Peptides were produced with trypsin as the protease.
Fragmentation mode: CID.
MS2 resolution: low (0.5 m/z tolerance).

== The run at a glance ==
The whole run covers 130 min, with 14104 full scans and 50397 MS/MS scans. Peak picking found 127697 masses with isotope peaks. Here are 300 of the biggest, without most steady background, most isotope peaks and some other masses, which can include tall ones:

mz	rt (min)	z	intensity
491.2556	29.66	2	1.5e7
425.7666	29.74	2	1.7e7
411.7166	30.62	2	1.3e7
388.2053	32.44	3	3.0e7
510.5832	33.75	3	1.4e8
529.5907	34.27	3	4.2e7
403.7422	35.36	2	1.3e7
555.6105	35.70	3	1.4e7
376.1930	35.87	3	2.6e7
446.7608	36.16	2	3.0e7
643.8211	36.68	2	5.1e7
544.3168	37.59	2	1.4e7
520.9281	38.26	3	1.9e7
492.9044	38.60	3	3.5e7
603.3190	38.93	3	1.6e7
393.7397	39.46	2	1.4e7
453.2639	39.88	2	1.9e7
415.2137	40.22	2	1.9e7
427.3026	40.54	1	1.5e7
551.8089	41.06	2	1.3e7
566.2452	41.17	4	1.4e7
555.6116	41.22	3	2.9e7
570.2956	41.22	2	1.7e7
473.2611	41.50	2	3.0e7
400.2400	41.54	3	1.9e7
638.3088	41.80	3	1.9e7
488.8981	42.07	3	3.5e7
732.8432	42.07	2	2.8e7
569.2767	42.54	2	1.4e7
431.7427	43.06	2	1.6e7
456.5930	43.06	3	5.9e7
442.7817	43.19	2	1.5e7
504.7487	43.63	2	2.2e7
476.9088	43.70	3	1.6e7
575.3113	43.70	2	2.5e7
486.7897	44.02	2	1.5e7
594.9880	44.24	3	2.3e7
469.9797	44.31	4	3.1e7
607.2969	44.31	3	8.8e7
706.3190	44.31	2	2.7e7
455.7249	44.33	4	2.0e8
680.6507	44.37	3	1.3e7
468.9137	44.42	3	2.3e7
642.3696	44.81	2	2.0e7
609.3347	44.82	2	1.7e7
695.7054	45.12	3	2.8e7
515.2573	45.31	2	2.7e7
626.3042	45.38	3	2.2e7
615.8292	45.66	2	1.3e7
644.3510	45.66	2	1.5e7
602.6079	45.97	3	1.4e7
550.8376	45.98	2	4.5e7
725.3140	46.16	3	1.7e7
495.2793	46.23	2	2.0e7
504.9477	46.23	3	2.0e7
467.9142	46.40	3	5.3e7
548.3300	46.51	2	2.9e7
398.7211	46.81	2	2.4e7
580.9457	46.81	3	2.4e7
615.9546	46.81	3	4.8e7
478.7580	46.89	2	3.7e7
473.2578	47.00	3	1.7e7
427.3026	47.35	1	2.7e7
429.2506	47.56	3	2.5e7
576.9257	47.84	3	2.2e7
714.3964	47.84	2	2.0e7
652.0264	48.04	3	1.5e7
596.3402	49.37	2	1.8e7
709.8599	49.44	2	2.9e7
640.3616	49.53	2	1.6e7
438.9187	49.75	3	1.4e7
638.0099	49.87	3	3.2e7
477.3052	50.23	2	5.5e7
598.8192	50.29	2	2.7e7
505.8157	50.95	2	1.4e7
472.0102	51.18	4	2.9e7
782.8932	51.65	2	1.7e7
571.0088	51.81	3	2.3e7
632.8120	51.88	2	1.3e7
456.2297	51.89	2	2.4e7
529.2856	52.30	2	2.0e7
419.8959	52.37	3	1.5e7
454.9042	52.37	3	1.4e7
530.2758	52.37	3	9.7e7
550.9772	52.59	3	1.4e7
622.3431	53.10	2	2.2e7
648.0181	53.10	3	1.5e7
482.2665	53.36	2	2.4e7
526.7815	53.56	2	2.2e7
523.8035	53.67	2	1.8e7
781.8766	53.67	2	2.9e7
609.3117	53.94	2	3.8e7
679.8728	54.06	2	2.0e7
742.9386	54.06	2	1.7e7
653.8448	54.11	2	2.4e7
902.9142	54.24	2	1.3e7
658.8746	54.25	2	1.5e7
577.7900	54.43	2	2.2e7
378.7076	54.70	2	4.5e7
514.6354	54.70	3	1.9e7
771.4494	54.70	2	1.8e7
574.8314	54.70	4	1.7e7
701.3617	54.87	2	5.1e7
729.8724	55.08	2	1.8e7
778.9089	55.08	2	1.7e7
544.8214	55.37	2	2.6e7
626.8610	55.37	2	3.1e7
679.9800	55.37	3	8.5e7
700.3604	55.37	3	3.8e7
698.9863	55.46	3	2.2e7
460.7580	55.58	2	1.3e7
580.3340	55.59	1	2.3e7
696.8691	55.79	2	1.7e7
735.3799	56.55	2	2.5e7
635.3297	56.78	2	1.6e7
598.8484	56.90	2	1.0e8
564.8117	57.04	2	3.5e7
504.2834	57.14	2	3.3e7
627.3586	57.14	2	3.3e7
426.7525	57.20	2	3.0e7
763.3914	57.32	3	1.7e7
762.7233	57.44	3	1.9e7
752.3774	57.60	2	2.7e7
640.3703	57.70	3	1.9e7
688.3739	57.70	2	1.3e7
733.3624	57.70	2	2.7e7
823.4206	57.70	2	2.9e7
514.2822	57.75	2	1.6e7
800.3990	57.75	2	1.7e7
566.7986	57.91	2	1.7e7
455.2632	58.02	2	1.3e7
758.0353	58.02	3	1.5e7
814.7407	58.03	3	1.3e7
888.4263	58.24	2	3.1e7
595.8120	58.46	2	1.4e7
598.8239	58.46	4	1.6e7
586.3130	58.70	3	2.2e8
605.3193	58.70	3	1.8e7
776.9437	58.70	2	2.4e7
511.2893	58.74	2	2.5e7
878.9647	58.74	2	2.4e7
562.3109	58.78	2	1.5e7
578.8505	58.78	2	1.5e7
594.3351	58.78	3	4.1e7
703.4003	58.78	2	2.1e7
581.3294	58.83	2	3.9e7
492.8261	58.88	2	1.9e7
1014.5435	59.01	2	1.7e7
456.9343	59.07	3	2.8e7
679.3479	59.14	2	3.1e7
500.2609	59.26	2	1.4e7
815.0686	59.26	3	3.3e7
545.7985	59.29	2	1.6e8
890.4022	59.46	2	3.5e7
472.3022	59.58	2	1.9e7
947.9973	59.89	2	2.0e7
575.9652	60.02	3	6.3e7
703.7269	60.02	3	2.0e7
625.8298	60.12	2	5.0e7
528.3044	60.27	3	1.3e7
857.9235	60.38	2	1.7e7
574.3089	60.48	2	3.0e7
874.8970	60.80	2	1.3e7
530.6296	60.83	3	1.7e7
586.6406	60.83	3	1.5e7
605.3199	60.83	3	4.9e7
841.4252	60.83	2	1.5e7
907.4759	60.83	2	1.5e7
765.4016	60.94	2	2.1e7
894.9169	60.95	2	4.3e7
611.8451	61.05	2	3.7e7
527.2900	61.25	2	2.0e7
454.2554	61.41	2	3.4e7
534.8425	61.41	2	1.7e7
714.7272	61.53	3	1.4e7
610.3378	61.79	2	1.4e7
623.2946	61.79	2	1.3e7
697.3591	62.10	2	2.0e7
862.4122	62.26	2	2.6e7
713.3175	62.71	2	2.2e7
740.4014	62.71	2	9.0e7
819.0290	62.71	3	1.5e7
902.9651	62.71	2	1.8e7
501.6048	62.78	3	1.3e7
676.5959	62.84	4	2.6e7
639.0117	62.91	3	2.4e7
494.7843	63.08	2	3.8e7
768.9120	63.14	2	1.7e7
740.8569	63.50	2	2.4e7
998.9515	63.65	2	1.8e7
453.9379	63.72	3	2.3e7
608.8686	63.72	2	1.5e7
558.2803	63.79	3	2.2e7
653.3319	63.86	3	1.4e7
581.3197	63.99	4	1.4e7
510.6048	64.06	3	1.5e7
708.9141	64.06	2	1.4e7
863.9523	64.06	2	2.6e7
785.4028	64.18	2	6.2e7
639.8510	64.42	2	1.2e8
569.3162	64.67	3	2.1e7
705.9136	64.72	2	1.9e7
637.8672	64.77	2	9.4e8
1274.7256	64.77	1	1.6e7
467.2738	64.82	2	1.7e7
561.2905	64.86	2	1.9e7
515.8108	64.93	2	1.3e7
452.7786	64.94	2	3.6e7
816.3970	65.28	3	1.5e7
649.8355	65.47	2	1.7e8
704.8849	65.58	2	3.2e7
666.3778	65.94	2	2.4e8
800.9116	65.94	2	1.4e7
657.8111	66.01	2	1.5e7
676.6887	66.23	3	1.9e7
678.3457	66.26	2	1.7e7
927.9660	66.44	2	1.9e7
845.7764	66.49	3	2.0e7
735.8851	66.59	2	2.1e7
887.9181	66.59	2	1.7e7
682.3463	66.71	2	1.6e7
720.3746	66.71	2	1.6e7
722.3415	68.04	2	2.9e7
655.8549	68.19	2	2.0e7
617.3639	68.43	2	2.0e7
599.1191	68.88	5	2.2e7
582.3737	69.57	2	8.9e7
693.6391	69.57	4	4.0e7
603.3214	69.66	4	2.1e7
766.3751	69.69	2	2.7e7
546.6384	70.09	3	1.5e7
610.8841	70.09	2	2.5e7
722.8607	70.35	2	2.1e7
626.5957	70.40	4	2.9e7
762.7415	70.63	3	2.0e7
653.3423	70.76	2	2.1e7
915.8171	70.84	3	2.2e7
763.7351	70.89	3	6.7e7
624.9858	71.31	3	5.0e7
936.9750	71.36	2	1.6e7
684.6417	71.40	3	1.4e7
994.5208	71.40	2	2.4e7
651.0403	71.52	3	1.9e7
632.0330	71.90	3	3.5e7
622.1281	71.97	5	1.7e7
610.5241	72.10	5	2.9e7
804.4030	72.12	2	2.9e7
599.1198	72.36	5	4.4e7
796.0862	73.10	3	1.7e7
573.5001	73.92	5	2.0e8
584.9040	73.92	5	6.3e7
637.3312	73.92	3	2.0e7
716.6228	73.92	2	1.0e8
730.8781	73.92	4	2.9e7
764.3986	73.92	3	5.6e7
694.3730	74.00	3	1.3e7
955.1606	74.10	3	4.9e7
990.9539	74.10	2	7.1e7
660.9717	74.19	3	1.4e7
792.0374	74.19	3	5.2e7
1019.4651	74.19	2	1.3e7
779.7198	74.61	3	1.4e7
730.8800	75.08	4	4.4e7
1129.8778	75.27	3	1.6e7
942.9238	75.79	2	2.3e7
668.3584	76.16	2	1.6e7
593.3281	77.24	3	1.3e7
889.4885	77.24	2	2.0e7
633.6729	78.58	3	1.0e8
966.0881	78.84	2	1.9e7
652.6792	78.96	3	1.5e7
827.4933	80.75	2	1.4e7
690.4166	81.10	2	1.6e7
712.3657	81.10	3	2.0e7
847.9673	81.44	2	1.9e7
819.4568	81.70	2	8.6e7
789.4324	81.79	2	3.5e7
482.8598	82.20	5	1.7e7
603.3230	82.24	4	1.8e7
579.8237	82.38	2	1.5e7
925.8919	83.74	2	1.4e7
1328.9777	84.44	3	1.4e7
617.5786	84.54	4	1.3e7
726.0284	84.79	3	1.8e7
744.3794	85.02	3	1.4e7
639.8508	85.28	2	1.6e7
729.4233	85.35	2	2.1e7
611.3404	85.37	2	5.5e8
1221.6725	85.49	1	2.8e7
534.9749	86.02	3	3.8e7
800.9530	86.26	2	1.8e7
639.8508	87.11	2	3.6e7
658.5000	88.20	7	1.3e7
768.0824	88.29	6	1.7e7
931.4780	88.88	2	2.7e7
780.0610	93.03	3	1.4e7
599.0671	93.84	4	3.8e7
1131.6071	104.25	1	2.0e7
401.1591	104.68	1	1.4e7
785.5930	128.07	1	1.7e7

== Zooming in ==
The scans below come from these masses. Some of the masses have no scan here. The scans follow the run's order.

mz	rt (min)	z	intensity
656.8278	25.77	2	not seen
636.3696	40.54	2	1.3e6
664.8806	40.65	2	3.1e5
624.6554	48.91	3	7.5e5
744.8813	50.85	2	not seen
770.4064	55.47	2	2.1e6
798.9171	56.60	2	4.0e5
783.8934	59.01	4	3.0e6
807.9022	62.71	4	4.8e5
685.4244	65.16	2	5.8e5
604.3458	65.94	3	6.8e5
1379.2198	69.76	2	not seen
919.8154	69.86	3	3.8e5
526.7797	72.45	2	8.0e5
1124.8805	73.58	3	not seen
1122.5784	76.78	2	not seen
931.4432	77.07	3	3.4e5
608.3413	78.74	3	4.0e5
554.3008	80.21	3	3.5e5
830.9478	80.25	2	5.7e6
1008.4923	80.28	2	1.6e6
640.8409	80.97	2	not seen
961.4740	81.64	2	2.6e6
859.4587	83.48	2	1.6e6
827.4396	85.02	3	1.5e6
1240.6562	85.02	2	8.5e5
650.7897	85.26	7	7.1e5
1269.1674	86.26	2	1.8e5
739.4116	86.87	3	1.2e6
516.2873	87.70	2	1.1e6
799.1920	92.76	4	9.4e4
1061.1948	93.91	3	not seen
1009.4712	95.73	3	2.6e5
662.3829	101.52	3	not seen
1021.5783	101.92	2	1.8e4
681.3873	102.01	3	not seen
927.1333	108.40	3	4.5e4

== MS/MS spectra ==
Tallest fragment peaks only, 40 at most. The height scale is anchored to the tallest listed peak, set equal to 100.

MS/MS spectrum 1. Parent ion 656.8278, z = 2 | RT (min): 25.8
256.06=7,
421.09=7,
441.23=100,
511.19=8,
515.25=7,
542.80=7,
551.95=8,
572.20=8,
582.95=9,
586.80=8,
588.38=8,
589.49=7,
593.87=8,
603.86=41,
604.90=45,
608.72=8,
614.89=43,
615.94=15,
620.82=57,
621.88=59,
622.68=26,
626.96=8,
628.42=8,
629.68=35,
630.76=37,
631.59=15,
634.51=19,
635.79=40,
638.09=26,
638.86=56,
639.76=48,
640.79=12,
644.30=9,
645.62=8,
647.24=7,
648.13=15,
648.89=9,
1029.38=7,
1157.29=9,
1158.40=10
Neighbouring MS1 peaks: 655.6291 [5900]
Proposed sequence: no peptide assigned

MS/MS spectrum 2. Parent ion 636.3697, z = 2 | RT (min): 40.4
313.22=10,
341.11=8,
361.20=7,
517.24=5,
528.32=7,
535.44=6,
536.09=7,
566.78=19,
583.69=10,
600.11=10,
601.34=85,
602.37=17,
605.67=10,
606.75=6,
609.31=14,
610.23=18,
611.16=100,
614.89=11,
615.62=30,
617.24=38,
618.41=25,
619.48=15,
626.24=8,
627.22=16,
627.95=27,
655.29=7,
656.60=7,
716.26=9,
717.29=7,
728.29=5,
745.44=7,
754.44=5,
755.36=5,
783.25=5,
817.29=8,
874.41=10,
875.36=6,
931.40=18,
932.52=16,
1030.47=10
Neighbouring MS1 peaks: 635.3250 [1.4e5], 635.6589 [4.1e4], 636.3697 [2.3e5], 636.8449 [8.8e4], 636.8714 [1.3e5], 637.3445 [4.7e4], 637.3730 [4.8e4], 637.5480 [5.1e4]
Proposed sequence: ALGVNTVGAQTLK - 0.99
Fragment ions:
341.11,b4
361.20,y3
601.34,y12++
617.24,y6
627.22,precursor-H2O++
655.29,b7
716.26,y7
783.25,b9
817.29,y8
931.40,y9
1030.47,y10

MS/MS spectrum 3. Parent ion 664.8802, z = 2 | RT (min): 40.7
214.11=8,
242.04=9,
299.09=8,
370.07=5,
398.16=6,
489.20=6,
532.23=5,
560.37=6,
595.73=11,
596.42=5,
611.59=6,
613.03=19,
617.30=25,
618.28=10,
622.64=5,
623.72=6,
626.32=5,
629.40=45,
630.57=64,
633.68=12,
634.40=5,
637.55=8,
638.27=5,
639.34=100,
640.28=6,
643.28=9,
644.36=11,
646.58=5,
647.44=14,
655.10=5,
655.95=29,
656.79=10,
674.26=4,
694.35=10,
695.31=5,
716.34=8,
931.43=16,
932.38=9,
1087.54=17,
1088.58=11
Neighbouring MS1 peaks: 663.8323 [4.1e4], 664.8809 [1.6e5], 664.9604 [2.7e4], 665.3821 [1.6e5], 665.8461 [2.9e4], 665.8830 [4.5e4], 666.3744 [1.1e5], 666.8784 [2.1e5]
Relative to scan 2, this peptide measures about 57.02 Da heavier. Shared peaks include scan 2's y6, y7 and y9. Shifted by that mass: that scan's b4 to 398.16, y10 to 1087.54 (y11 here).
Proposed sequence: (+57.02)-ALGVNTVGAQTLK - 0.60
Fragment ions:
214.11,a2
242.04,b2
299.09,b3
370.07,a4
398.16,b4
489.20,y4
560.37,y5
617.30,y6
618.28,y6 M+1
655.95,precursor-H2O++
694.35,b7-H2O
716.34,y7
931.43,y9
932.38,y9 M+1
1087.54,y11
1088.58,y11 M+1

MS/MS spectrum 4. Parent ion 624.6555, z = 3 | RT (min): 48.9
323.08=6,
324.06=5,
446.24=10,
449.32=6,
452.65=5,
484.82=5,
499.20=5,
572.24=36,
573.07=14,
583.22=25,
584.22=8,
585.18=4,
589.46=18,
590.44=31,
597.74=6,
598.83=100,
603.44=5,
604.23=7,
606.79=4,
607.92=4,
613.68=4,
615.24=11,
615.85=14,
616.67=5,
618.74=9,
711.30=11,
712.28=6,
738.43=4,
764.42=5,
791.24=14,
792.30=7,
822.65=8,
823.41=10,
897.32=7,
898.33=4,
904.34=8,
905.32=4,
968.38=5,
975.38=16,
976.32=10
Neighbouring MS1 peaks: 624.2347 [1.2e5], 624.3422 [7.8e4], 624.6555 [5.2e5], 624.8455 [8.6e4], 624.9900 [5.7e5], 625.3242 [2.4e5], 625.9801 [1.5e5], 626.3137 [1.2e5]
Proposed sequence: (+57.02)-ARVDEYLAWQHTGLR - 0.45; or ARVD(+57.02)EYLAWQHTGLR - 0.15
Fragment ions, taking the likeliest candidate:
446.24,y4
449.32,y7++
452.65,b7++
484.82,y8++
499.20,b4
572.24,b9-H2O++
583.22,y5
584.22,y5 M+1
618.74,precursor-H2O+++
711.30,y6
712.28,y6 M+1
764.42,b12++
791.24,b6
792.30,b6 M+1
897.32,y7
898.33,y7 M+1
904.34,b7
905.32,b7 M+1
968.38,y8
975.38,b8
976.32,b8 M+1

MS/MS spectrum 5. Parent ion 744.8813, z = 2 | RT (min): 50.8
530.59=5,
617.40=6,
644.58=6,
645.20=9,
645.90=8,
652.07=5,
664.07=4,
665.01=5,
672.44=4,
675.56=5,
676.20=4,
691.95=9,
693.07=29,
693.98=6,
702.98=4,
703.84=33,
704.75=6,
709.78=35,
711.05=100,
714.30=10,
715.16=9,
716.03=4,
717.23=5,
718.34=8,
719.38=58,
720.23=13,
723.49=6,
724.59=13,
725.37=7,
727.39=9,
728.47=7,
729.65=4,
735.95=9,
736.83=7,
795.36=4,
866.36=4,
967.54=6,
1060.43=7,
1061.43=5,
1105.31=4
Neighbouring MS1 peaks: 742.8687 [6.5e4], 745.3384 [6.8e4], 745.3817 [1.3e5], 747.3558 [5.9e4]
Proposed sequence: TVLDPVTGDLSDTR - 0.30
Fragment ions:
645.20,y12++
735.95,precursor-H2O++
1060.43,y10
1061.43,y10 M+1

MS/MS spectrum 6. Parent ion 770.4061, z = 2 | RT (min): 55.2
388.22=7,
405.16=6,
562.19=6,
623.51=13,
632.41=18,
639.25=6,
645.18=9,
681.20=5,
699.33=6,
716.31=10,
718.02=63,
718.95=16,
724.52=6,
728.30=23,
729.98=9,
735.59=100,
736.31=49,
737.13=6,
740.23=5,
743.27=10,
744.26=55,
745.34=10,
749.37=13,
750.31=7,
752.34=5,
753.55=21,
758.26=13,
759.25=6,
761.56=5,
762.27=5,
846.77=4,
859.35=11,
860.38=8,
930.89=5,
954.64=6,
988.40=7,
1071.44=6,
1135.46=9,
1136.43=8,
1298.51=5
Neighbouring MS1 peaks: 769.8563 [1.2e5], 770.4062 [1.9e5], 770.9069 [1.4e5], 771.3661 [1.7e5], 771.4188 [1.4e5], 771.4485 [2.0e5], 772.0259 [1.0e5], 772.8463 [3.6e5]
Proposed sequence: YIQFETPVTSINK - 0.90
Fragment ions:
388.22,b3-NH3
405.16,b3
562.19,y5
632.41,y11++
681.20,b5
740.23,y7-H2O
758.26,y7
759.25,y7 M+1
859.35,y8
988.40,y9
1135.46,y10
1136.43,y10 M+1

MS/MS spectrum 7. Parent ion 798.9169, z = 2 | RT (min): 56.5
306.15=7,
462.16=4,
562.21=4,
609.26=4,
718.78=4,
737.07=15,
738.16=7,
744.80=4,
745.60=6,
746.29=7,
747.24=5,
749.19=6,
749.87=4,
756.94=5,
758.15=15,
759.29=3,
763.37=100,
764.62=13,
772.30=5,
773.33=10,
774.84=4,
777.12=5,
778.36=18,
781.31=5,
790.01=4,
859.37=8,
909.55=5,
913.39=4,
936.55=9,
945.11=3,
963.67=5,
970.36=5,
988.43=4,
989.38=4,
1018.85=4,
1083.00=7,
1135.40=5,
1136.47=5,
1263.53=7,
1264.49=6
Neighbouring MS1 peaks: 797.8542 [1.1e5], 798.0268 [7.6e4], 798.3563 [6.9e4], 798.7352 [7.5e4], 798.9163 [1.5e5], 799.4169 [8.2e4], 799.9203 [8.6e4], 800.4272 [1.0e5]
Against scan 6, this peptide measures about 57.02 Da heavier. The peaks in common include scan 6's y5, y7, y8, y9 and y10. Shifted by that mass: that scan's b3 to 462.16.
Proposed sequence: (+57.02)-YIQFETPVTSINK - 0.75
Fragment ions:
306.15,a2
462.16,b3
562.21,y5
609.26,b4
758.15,y7
759.29,y7 M+1
790.01,precursor-H2O++
859.37,y8
936.55,b7
970.36,y9-H2O
988.43,y9
1135.40,y10
1136.47,b9
1263.53,y11
1264.49,y11 M+1

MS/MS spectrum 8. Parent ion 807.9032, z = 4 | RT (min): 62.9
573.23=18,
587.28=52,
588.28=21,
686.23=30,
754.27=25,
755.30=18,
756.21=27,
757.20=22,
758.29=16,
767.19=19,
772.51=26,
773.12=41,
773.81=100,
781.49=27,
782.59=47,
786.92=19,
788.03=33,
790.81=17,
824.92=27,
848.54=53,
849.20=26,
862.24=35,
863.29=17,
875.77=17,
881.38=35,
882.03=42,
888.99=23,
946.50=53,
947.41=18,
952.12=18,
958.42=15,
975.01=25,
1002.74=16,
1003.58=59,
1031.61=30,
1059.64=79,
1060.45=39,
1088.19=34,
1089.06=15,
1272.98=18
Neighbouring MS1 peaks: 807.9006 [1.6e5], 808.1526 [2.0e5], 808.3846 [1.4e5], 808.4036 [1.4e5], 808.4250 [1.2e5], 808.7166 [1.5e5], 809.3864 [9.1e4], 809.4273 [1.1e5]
Proposed sequence: RYQHVIETPEPGEWELSGYEAAVPITEK - 0.60
Fragment ions:
587.28,y5
588.28,y5 M+1
686.23,y6
754.27,y14++
824.92,b21+++
848.54,b22+++
862.24,b14++
881.38,b23+++
1272.98,y23++

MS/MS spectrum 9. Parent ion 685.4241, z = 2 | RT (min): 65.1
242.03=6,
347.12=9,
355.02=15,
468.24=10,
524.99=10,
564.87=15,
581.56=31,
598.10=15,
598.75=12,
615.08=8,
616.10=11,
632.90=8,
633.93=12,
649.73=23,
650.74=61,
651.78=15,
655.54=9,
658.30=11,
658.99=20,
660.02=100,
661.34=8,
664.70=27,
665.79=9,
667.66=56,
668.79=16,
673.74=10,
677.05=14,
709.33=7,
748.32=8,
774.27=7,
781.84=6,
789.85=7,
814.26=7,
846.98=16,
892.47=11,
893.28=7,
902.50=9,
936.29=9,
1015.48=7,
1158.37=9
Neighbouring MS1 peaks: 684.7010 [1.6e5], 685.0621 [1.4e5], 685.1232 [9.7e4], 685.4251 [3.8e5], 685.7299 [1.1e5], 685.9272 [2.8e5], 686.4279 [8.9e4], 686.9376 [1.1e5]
Proposed sequence: (+57.02)-LALIQLQVSSIK - 0.40
Fragment ions:
347.12,y3
355.02,b3
468.24,b4
564.87,y10++
661.34,y6
709.33,b6
774.27,y7
902.50,y8
936.29,b8
1015.48,y9

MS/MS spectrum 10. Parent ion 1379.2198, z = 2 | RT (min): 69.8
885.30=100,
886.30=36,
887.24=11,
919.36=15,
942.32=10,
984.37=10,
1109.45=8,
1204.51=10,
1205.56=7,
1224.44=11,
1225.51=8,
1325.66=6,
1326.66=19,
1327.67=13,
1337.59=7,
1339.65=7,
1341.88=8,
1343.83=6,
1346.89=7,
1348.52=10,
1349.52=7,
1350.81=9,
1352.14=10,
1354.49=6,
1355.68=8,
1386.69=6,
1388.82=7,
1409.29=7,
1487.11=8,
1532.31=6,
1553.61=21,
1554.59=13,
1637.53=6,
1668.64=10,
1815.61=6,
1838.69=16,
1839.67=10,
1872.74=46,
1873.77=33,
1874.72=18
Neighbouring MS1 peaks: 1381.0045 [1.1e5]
Proposed sequence: (+57.02)-TIYISGQVGLDPSSGQLVPGGVVEEAK - 0.40
Fragment ions:
885.30,y9
886.30,y9 M+1
919.36,b8
984.37,y10
1204.51,b11
1205.56,b11 M+1
1225.51,y12
1553.61,y16
1554.59,y16 M+1
1668.64,y17
1838.69,y19
1839.67,y19 M+1
1872.74,b18
1873.77,b18 M+1

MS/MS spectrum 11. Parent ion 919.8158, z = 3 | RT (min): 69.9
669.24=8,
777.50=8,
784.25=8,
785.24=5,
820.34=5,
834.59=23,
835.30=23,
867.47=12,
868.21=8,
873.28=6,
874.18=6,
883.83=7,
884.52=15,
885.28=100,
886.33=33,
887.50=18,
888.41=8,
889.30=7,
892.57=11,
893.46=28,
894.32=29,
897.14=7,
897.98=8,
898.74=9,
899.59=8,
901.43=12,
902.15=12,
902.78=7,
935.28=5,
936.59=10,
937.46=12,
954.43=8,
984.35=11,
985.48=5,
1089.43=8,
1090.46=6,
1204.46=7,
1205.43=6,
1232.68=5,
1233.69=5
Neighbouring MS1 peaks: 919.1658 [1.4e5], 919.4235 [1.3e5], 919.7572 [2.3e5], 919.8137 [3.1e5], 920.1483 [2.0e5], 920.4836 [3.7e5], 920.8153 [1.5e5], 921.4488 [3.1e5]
Proposed sequence: (+57.02)-TIYISGQVGLDPSSGQLVPGGVVEEAK - 0.30
Fragment ions:
777.50,y16++
820.34,b7
835.30,y17++
868.21,y9-NH3
885.28,y9
886.33,y9 M+1
901.43,b8-H2O
937.46,b18++
984.35,y10
1089.43,b10
1090.46,b10 M+1
1204.46,b11
1205.43,b11 M+1

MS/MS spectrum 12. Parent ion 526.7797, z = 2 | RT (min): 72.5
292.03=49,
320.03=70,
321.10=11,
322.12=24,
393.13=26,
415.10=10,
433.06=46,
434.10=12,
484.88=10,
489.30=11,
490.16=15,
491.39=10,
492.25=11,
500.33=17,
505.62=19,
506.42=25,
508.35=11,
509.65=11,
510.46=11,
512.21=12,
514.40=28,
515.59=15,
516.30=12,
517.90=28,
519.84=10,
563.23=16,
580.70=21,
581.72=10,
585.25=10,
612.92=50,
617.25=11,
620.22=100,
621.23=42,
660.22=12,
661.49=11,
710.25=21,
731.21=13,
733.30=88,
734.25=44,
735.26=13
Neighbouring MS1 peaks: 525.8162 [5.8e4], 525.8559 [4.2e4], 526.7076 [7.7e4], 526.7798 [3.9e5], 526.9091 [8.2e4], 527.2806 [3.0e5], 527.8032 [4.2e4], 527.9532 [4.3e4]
Proposed sequence: (+57.02)-DFLGGLAFR - 0.60; or D(+57.02)FLGGLAFR - 0.10
Fragment ions, taking the likeliest candidate:
292.03,a2
320.03,b2
322.12,y2
393.13,y3
415.10,b3-H2O
433.06,b3
434.10,b3 M+1
490.16,b4
517.90,precursor-H2O++
563.23,y5
620.22,y6
621.23,y6 M+1
660.22,b6
731.21,b7
733.30,y7
734.25,y7 M+1

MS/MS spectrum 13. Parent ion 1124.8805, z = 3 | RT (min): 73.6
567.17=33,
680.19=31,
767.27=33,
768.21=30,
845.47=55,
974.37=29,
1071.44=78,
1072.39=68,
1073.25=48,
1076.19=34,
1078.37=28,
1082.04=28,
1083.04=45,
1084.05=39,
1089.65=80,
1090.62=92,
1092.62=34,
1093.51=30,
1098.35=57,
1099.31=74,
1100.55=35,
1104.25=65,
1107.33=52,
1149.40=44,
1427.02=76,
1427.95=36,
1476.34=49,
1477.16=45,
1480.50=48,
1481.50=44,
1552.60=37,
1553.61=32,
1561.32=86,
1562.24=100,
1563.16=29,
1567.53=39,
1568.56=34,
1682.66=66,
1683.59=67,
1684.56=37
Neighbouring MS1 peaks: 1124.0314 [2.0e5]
Proposed sequence: HLGIVGEC(+57.02)NIQFALHPTSMEYC(+57.02)IIEVNAR as its M+1 isotope - 0.50
Fragment ions:
845.47,b15++
974.37,y8
1076.19,y18++
1427.02,y24++
1476.34,y25++
1561.32,y27++
1682.66,y14
1683.59,y14 M+1

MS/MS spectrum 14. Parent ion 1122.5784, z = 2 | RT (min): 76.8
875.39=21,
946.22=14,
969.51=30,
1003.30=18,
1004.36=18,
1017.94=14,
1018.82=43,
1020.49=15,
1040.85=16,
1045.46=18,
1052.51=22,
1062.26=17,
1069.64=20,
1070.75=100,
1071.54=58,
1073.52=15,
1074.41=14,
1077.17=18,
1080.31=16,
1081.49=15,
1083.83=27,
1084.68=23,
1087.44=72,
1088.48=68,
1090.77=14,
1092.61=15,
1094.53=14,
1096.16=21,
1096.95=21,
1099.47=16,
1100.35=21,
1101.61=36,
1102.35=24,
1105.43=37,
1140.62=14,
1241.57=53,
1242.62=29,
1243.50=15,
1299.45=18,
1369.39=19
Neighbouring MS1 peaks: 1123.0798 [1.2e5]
Proposed sequence: (+57.02)-ASAFALQEQPVVNAVIDDATK - 0.25
Fragment ions:
875.39,b8
946.22,y9
1003.30,b9
1045.46,y10
1100.35,b10
1241.57,y12
1242.62,y12 M+1

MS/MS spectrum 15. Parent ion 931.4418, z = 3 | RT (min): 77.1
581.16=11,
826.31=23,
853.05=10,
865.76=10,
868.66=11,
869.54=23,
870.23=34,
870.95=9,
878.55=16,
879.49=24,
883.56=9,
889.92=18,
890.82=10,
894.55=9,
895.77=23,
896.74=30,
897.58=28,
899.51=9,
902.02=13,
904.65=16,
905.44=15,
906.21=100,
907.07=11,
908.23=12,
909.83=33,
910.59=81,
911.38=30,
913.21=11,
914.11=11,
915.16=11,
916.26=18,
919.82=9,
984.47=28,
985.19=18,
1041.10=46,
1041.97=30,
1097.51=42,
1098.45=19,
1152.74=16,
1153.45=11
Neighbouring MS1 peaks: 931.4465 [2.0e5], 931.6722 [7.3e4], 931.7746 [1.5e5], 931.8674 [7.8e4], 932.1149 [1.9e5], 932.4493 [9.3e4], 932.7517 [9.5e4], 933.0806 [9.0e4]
Proposed sequence: EIENLILNDPDFQH(+57.02)EDYNFLTR - 0.15; or EIENLILNDPDFQHED(+57.02)YNFLTR - 0.10; or EIENLILNDPD(+57.02)FQHEDYNFLTR - 0.05
Fragment ions, taking the likeliest candidate:
868.66,b14++
870.23,y13++
984.47,y15++
1041.10,y16++
1097.51,y17++

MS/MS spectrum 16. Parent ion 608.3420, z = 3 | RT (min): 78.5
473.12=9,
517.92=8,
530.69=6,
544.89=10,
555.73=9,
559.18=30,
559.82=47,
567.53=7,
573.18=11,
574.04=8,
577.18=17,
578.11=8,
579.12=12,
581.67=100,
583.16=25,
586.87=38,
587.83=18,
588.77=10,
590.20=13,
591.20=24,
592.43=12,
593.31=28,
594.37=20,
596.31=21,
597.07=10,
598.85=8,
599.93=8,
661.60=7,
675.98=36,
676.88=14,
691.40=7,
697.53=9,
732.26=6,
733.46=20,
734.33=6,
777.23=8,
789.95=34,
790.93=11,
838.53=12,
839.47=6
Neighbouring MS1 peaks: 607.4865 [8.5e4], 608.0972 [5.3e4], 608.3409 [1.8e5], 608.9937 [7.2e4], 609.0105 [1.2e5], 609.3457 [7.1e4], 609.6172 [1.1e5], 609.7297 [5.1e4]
Proposed sequence: FPLDPLITHVLPFE(+57.02)K - 0.20; or FPLDPLITH(+57.02)VLPFEK - 0.15
Fragment ions, taking the likeliest candidate:
473.12,b4
517.92,b9++
567.53,b10++
577.18,y4
578.11,y4 M+1
675.98,y11++
733.46,y12++
789.95,y13++
838.53,y14++

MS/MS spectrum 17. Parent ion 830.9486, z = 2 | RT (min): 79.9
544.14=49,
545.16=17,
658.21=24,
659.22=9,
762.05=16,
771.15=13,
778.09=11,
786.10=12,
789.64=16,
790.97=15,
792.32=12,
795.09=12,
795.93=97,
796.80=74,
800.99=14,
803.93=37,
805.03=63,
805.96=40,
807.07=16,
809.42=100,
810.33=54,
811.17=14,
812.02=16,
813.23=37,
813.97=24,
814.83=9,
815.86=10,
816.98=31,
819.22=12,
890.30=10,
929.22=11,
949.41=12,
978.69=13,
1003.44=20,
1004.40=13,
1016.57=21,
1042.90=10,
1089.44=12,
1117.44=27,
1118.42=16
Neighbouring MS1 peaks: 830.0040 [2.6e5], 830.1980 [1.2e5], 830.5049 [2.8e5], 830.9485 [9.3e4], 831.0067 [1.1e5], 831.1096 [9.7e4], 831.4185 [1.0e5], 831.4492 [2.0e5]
Proposed sequence: IVFVLC(+57.02)SALNPWNK - 0.90
Fragment ions:
544.14,y4
545.16,y4 M+1
658.21,y5
659.22,y5 M+1
771.15,y6
819.22,b7
890.30,b8
929.22,y8
1003.44,b9
1004.40,b9 M+1
1089.44,y9
1117.44,b10
1118.42,b10 M+1

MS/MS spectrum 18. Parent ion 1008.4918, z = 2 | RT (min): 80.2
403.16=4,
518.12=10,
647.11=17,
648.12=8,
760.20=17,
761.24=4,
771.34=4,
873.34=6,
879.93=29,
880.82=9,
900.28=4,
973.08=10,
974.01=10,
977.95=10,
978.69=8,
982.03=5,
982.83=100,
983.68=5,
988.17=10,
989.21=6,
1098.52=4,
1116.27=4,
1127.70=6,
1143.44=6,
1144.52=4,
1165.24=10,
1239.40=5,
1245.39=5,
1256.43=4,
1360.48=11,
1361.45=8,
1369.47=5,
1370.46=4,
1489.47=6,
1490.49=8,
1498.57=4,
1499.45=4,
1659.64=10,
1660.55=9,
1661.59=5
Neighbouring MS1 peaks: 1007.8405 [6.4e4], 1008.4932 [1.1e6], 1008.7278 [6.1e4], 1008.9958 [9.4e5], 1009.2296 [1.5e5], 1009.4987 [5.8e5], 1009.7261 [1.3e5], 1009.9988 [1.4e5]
Proposed sequence: (+57.02)-LSVGLEDEQDLLEDLDR - 0.70
Fragment ions:
403.16,y3
518.12,y4
647.11,y5
648.12,y5 M+1
760.20,y6
761.24,y6 M+1
771.34,b7
873.34,y7
879.93,y15++
900.28,b8
988.17,y8
989.21,y8 M+1
1098.52,y9-H2O
1116.27,y9
1143.44,b10
1144.52,b10 M+1
1239.40,b11-NH3
1245.39,y10
1256.43,b11
1360.48,y11
1361.45,y11 M+1
1369.47,b12
1370.46,b12 M+1
1489.47,y12
1498.57,b13
1499.45,b13 M+1
1659.64,y14
1660.55,y14 M+1

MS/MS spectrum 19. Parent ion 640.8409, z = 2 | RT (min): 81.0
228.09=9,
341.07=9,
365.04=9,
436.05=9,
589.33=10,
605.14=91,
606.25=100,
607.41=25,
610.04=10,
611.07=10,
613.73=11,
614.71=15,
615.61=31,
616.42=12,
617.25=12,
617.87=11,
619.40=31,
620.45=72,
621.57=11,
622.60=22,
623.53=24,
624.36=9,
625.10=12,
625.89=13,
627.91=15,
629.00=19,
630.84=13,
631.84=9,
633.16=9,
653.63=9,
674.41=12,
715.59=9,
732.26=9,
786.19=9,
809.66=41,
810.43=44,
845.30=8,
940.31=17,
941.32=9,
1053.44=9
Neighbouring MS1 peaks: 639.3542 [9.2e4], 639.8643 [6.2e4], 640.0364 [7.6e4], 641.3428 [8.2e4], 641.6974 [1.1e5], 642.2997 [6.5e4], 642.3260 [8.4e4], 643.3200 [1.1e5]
Proposed sequence: (+57.02)-LGLMEMIAFAK - 0.30
Fragment ions:
228.09,b2
341.07,b3
365.04,y3
436.05,y4
732.26,b6
809.66,y7
845.30,b7
940.31,y8
941.32,y8 M+1
1053.44,y9

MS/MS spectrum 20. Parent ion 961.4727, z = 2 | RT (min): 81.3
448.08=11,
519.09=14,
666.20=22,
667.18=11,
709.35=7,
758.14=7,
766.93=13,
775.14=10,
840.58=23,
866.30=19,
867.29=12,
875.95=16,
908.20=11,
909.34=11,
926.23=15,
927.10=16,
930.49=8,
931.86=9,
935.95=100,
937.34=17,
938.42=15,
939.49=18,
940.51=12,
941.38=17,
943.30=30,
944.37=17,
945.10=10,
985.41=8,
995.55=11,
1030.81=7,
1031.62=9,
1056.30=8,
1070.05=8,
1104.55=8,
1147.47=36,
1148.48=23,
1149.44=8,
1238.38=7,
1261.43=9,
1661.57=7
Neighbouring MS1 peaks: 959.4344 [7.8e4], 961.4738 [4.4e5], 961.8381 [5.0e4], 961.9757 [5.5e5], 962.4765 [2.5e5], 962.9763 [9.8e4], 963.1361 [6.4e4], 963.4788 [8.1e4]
Proposed sequence: (+57.02)-GQETSTNPIASIFAWSR - 0.60
Fragment ions:
448.08,y3
519.09,y4
666.20,y5
667.18,y5 M+1
758.14,b7-NH3
766.93,y14-H2O++
775.14,b7
840.58,y15++
866.30,y7
867.29,y7 M+1
937.34,y8
985.41,b9
1056.30,b10
1147.47,y10
1148.48,y10 M+1
1238.38,b12-H2O
1261.43,y11
1661.57,y15-H2O

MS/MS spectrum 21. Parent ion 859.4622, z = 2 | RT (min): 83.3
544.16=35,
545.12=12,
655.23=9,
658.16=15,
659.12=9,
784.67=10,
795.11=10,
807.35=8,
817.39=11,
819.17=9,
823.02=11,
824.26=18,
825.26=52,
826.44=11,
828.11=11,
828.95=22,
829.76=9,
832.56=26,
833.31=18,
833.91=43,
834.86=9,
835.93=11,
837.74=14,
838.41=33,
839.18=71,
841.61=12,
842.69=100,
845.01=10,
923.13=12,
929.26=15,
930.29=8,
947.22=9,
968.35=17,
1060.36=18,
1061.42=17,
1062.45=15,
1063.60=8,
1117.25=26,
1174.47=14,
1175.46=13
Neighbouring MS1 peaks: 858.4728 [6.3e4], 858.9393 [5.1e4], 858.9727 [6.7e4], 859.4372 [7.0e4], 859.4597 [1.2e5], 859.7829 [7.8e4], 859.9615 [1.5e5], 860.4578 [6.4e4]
Proposed sequence: (+57.02)-IVFVLC(+57.02)SALNPWNK - 0.30
Fragment ions:
544.16,y4
545.12,y4 M+1
658.16,y5
825.26,y7-NH3
826.44,y7-NH3 M+1
842.69,y7
929.26,y8
930.29,y8 M+1
947.22,b8
1060.36,b9
1174.47,b10

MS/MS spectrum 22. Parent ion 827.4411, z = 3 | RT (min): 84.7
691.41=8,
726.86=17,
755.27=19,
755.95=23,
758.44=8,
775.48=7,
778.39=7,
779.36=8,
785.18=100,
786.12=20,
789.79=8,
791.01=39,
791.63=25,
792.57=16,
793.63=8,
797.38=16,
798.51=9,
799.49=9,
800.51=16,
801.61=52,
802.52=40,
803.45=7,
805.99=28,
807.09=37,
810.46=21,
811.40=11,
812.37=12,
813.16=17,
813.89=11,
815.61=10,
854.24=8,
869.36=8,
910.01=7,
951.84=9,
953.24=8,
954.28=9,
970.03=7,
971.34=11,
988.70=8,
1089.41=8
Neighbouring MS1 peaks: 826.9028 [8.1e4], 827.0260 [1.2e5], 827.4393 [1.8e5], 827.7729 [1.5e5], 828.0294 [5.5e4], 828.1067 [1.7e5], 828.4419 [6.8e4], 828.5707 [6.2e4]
Proposed sequence: NPSWVNVSSPPLLNDELLTSLGK - 0.60
Fragment ions:
779.36,b7-H2O
797.38,b7
798.51,b7 M+1
971.34,b9
988.70,b18++
1089.41,y10

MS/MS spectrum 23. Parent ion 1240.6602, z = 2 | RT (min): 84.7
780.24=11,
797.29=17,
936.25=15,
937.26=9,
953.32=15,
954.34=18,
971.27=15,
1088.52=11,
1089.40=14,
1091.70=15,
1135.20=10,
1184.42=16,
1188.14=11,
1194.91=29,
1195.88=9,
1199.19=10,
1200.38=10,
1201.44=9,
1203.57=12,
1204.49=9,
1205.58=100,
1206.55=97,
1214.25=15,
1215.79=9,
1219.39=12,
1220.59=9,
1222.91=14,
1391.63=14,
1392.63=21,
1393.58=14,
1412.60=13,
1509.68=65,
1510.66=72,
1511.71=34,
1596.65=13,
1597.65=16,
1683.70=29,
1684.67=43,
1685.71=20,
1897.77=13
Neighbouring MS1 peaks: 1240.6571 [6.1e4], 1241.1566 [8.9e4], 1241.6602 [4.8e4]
Proposed sequence: NPSWVNVSSPPLLNDELLTSLGK - 0.90
Fragment ions:
780.24,b7-NH3
797.29,b7
953.32,b9-H2O
954.34,b9-NH3
971.27,b9
1089.40,y10
1091.70,y20++
1135.20,y21++
1184.42,y11-H2O
1391.63,b13
1412.60,y13
1509.68,y14
1510.66,y14 M+1
1596.65,y15
1683.70,y16

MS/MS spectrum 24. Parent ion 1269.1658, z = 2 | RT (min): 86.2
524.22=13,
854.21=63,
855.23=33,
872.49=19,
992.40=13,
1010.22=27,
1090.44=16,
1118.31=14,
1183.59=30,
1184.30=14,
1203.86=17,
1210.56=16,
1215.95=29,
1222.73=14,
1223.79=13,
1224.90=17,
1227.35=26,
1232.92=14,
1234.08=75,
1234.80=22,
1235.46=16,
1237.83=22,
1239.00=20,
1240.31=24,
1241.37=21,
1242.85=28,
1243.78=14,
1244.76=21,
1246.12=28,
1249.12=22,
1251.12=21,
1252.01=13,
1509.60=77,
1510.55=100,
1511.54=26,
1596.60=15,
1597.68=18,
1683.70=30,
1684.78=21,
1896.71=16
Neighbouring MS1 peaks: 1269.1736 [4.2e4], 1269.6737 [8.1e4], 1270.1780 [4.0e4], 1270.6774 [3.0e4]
Proposed sequence: (+57.02)-NPSWVNVSSPPLLNDELLTSLGK - 0.40
Fragment ions:
524.22,b4-H2O
854.21,b7
855.23,b7 M+1
1010.22,b9-H2O
1183.59,y22++
1509.60,y14
1596.60,y15
1597.68,y15 M+1
1683.70,y16
1684.78,y16 M+1
1896.71,y18

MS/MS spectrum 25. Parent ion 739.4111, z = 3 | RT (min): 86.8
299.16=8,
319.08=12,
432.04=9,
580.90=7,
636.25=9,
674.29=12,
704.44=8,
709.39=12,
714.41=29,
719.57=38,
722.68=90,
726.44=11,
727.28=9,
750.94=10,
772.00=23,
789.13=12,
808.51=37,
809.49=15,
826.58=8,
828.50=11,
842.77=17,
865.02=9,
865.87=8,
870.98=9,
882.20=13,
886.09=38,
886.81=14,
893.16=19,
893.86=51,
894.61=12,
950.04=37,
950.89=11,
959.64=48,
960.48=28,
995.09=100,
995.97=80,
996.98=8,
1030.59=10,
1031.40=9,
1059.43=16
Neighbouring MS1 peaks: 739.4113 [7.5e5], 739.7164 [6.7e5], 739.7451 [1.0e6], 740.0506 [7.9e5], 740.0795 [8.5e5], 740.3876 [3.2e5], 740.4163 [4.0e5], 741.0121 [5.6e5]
Proposed sequence: (+57.02)-VAAFDLDGVLALPSIAGAFRR - 0.35
Fragment ions:
299.16,b3
636.25,y12++
674.29,b6
772.00,y15++
828.50,y16++ or b8-H2O
886.09,y17++
959.64,y18++
995.09,y19++
1030.59,y20++

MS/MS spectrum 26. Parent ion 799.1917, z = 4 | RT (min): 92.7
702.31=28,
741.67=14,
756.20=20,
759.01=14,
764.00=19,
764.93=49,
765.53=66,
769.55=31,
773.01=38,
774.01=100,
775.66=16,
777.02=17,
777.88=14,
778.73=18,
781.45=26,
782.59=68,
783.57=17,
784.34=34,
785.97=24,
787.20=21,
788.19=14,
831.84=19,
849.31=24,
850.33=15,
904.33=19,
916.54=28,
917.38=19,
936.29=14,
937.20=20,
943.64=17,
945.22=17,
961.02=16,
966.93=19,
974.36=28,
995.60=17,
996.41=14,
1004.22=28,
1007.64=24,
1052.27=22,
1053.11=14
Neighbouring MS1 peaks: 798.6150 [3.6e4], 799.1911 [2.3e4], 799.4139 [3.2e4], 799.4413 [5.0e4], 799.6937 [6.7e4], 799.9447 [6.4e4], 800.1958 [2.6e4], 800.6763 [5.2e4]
Proposed sequence: ALLSPTFTSGRLKEMFPIINQFTDVLVR - 0.90
Fragment ions:
702.31,y6
849.31,y7
850.33,y7 M+1
995.60,b18++
1052.27,b19++

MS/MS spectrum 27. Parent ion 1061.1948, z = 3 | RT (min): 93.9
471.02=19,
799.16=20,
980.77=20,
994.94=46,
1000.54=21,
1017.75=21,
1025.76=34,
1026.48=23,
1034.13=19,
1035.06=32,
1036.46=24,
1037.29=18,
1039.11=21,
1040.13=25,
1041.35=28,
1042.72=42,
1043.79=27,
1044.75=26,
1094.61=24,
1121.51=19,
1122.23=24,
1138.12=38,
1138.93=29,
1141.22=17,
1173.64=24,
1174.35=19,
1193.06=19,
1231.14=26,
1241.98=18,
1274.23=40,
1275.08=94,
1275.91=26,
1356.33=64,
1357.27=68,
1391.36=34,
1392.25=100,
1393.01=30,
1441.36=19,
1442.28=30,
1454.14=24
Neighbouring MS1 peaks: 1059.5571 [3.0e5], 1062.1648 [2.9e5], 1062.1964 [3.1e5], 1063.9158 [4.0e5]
Proposed sequence: (+57.02)-DQVAYSDASPFLVLSEASLEDLNSRLER - 0.20; or D(+57.02)QVAYSDASPFLVLSEASLEDLNSRLER - 0.15
Fragment ions, taking the likeliest candidate:
471.02,b4
1025.76,b19++
1094.61,y19++
1138.12,y20++
1173.64,y21++
1231.14,y22++
1275.08,y23++
1356.33,y24++
1391.36,y25++
1441.36,y26++

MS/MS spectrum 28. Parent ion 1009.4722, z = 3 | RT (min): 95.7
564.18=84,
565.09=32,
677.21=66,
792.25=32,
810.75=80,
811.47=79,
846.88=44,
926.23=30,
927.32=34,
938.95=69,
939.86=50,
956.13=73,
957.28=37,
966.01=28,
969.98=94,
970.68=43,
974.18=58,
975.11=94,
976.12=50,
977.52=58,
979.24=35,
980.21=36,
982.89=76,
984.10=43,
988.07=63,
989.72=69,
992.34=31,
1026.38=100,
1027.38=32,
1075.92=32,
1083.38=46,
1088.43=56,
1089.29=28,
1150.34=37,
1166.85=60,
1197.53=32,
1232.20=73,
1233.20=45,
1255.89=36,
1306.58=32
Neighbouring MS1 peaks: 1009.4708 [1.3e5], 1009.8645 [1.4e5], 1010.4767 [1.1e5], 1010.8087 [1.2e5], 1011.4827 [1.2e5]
Proposed sequence: GSPC(+57.02)DPTFILSC(+57.02)APC(+57.02)NVIC(+57.02)SIIFQNR - 0.90
Fragment ions:
564.18,y4
565.09,y4 M+1
677.21,y5
810.75,y13++
846.88,y14++
926.23,y15++
938.95,b17++
969.98,y16++
1026.38,y17++
1083.38,y18++
1088.43,b10
1089.29,b10 M+1
1150.34,y9
1232.20,b22++
1255.89,y21++

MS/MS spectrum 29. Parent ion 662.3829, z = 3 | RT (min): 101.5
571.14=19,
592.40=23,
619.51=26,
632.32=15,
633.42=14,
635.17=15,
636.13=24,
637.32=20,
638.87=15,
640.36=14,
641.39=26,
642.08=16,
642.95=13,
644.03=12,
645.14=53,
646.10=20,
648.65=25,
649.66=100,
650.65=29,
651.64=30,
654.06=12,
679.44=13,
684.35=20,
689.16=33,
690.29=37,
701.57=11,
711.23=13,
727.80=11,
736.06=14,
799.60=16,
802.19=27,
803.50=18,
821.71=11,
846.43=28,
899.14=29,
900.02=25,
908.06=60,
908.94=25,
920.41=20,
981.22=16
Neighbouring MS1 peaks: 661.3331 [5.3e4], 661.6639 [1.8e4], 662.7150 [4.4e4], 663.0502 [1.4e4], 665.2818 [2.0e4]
Proposed sequence: AVSSGILSALGNLLAQTIEK - 0.90
Fragment ions:
592.40,b13++
648.65,b14++
679.44,y13++
684.35,b15++
689.16,y6
736.06,y14++
802.19,y7
908.06,y18++

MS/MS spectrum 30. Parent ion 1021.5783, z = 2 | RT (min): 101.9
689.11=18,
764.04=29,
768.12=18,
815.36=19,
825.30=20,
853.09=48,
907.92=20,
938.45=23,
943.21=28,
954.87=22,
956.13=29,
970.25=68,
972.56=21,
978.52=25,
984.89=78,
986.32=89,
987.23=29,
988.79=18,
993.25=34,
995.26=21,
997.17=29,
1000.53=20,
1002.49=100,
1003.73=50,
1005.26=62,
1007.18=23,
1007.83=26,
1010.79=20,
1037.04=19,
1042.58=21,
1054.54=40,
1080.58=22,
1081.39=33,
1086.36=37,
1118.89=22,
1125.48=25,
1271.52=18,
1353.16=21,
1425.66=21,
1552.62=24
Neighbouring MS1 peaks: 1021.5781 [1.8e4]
Proposed sequence: no confident match

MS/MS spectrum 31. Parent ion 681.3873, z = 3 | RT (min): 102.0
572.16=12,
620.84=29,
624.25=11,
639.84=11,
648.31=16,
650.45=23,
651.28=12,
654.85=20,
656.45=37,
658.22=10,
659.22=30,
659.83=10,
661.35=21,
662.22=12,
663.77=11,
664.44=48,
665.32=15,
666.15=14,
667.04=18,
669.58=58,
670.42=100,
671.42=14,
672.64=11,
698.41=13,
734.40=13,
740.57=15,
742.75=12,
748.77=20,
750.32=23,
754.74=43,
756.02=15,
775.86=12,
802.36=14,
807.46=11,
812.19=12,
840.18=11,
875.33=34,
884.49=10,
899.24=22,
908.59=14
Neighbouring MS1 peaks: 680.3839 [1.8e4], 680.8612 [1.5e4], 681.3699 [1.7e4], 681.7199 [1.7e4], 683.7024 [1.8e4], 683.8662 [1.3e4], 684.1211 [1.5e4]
Proposed sequence: (+57.02)-AVSSGILSALGNLLAQTIEK - 0.35
Fragment ions:
572.16,b6
620.84,b13++
802.36,y7
875.33,b18-H2O++

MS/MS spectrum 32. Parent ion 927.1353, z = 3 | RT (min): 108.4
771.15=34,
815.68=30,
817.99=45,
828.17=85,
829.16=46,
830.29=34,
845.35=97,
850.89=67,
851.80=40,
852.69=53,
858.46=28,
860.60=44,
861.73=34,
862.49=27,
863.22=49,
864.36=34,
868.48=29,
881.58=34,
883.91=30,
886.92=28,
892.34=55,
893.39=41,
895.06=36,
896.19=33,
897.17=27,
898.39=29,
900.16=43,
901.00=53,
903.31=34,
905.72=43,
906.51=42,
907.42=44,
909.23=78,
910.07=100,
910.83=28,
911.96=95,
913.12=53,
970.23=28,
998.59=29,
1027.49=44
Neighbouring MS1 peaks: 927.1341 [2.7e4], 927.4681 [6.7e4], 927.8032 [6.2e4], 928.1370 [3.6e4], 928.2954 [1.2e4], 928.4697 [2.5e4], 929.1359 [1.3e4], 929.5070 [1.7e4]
Proposed sequence: SAAPGGGSVAAAVAALGAALASMVGQM(+15.99)TYGR - 0.55
Fragment ions:
771.15,y6
817.99,b21++

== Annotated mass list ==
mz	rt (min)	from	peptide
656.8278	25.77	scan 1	not assigned
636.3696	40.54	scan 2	ALGVNTVGAQTLK
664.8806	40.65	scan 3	(+57.02)-ALGVNTVGAQTLK (uncertain)
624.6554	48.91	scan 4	(+57.02)-ARVDEYLAWQHTGLR (only a guess)
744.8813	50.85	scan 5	TVLDPVTGDLSDTR (only a guess)
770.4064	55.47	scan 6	YIQFETPVTSINK
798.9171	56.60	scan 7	(+57.02)-YIQFETPVTSINK (uncertain)
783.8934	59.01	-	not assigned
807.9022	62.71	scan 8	RYQHVIETPEPGEWELSGYEAAVPITEK (uncertain)
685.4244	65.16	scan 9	(+57.02)-LALIQLQVSSIK (only a guess)
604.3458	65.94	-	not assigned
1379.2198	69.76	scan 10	(+57.02)-TIYISGQVGLDPSSGQLVPGGVVEEAK (only a guess)
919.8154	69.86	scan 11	(+57.02)-TIYISGQVGLDPSSGQLVPGGVVEEAK (only a guess)
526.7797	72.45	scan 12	(+57.02)-DFLGGLAFR (uncertain)
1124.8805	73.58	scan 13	HLGIVGEC(+57.02)NIQFALHPTSMEYC(+57.02)IIEVNAR as its M+1 isotope (uncertain)
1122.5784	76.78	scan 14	(+57.02)-ASAFALQEQPVVNAVIDDATK (only a guess)
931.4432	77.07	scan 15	EIENLILNDPDFQH(+57.02)EDYNFLTR (only a guess)
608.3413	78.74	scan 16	FPLDPLITHVLPFE(+57.02)K (only a guess)
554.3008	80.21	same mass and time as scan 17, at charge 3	IVFVLC(+57.02)SALNPWNK
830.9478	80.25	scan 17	IVFVLC(+57.02)SALNPWNK
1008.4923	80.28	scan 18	(+57.02)-LSVGLEDEQDLLEDLDR (uncertain)
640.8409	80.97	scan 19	(+57.02)-LGLMEMIAFAK (only a guess)
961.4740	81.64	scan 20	(+57.02)-GQETSTNPIASIFAWSR (uncertain)
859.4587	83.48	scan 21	(+57.02)-IVFVLC(+57.02)SALNPWNK (only a guess)
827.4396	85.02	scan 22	NPSWVNVSSPPLLNDELLTSLGK (uncertain)
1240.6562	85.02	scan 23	NPSWVNVSSPPLLNDELLTSLGK
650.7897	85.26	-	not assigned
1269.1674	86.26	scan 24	(+57.02)-NPSWVNVSSPPLLNDELLTSLGK (only a guess)
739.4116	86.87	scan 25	(+57.02)-VAAFDLDGVLALPSIAGAFRR (only a guess)
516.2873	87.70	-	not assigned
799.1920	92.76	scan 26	ALLSPTFTSGRLKEMFPIINQFTDVLVR
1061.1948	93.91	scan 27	(+57.02)-DQVAYSDASPFLVLSEASLEDLNSRLER (only a guess)
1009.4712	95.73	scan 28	GSPC(+57.02)DPTFILSC(+57.02)APC(+57.02)NVIC(+57.02)SIIFQNR
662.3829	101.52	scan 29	AVSSGILSALGNLLAQTIEK
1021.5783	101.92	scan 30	not assigned
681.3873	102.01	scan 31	(+57.02)-AVSSGILSALGNLLAQTIEK (only a guess)
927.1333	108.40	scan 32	SAAPGGGSVAAAVAALGAALASMVGQM(+15.99)TYGR (uncertain)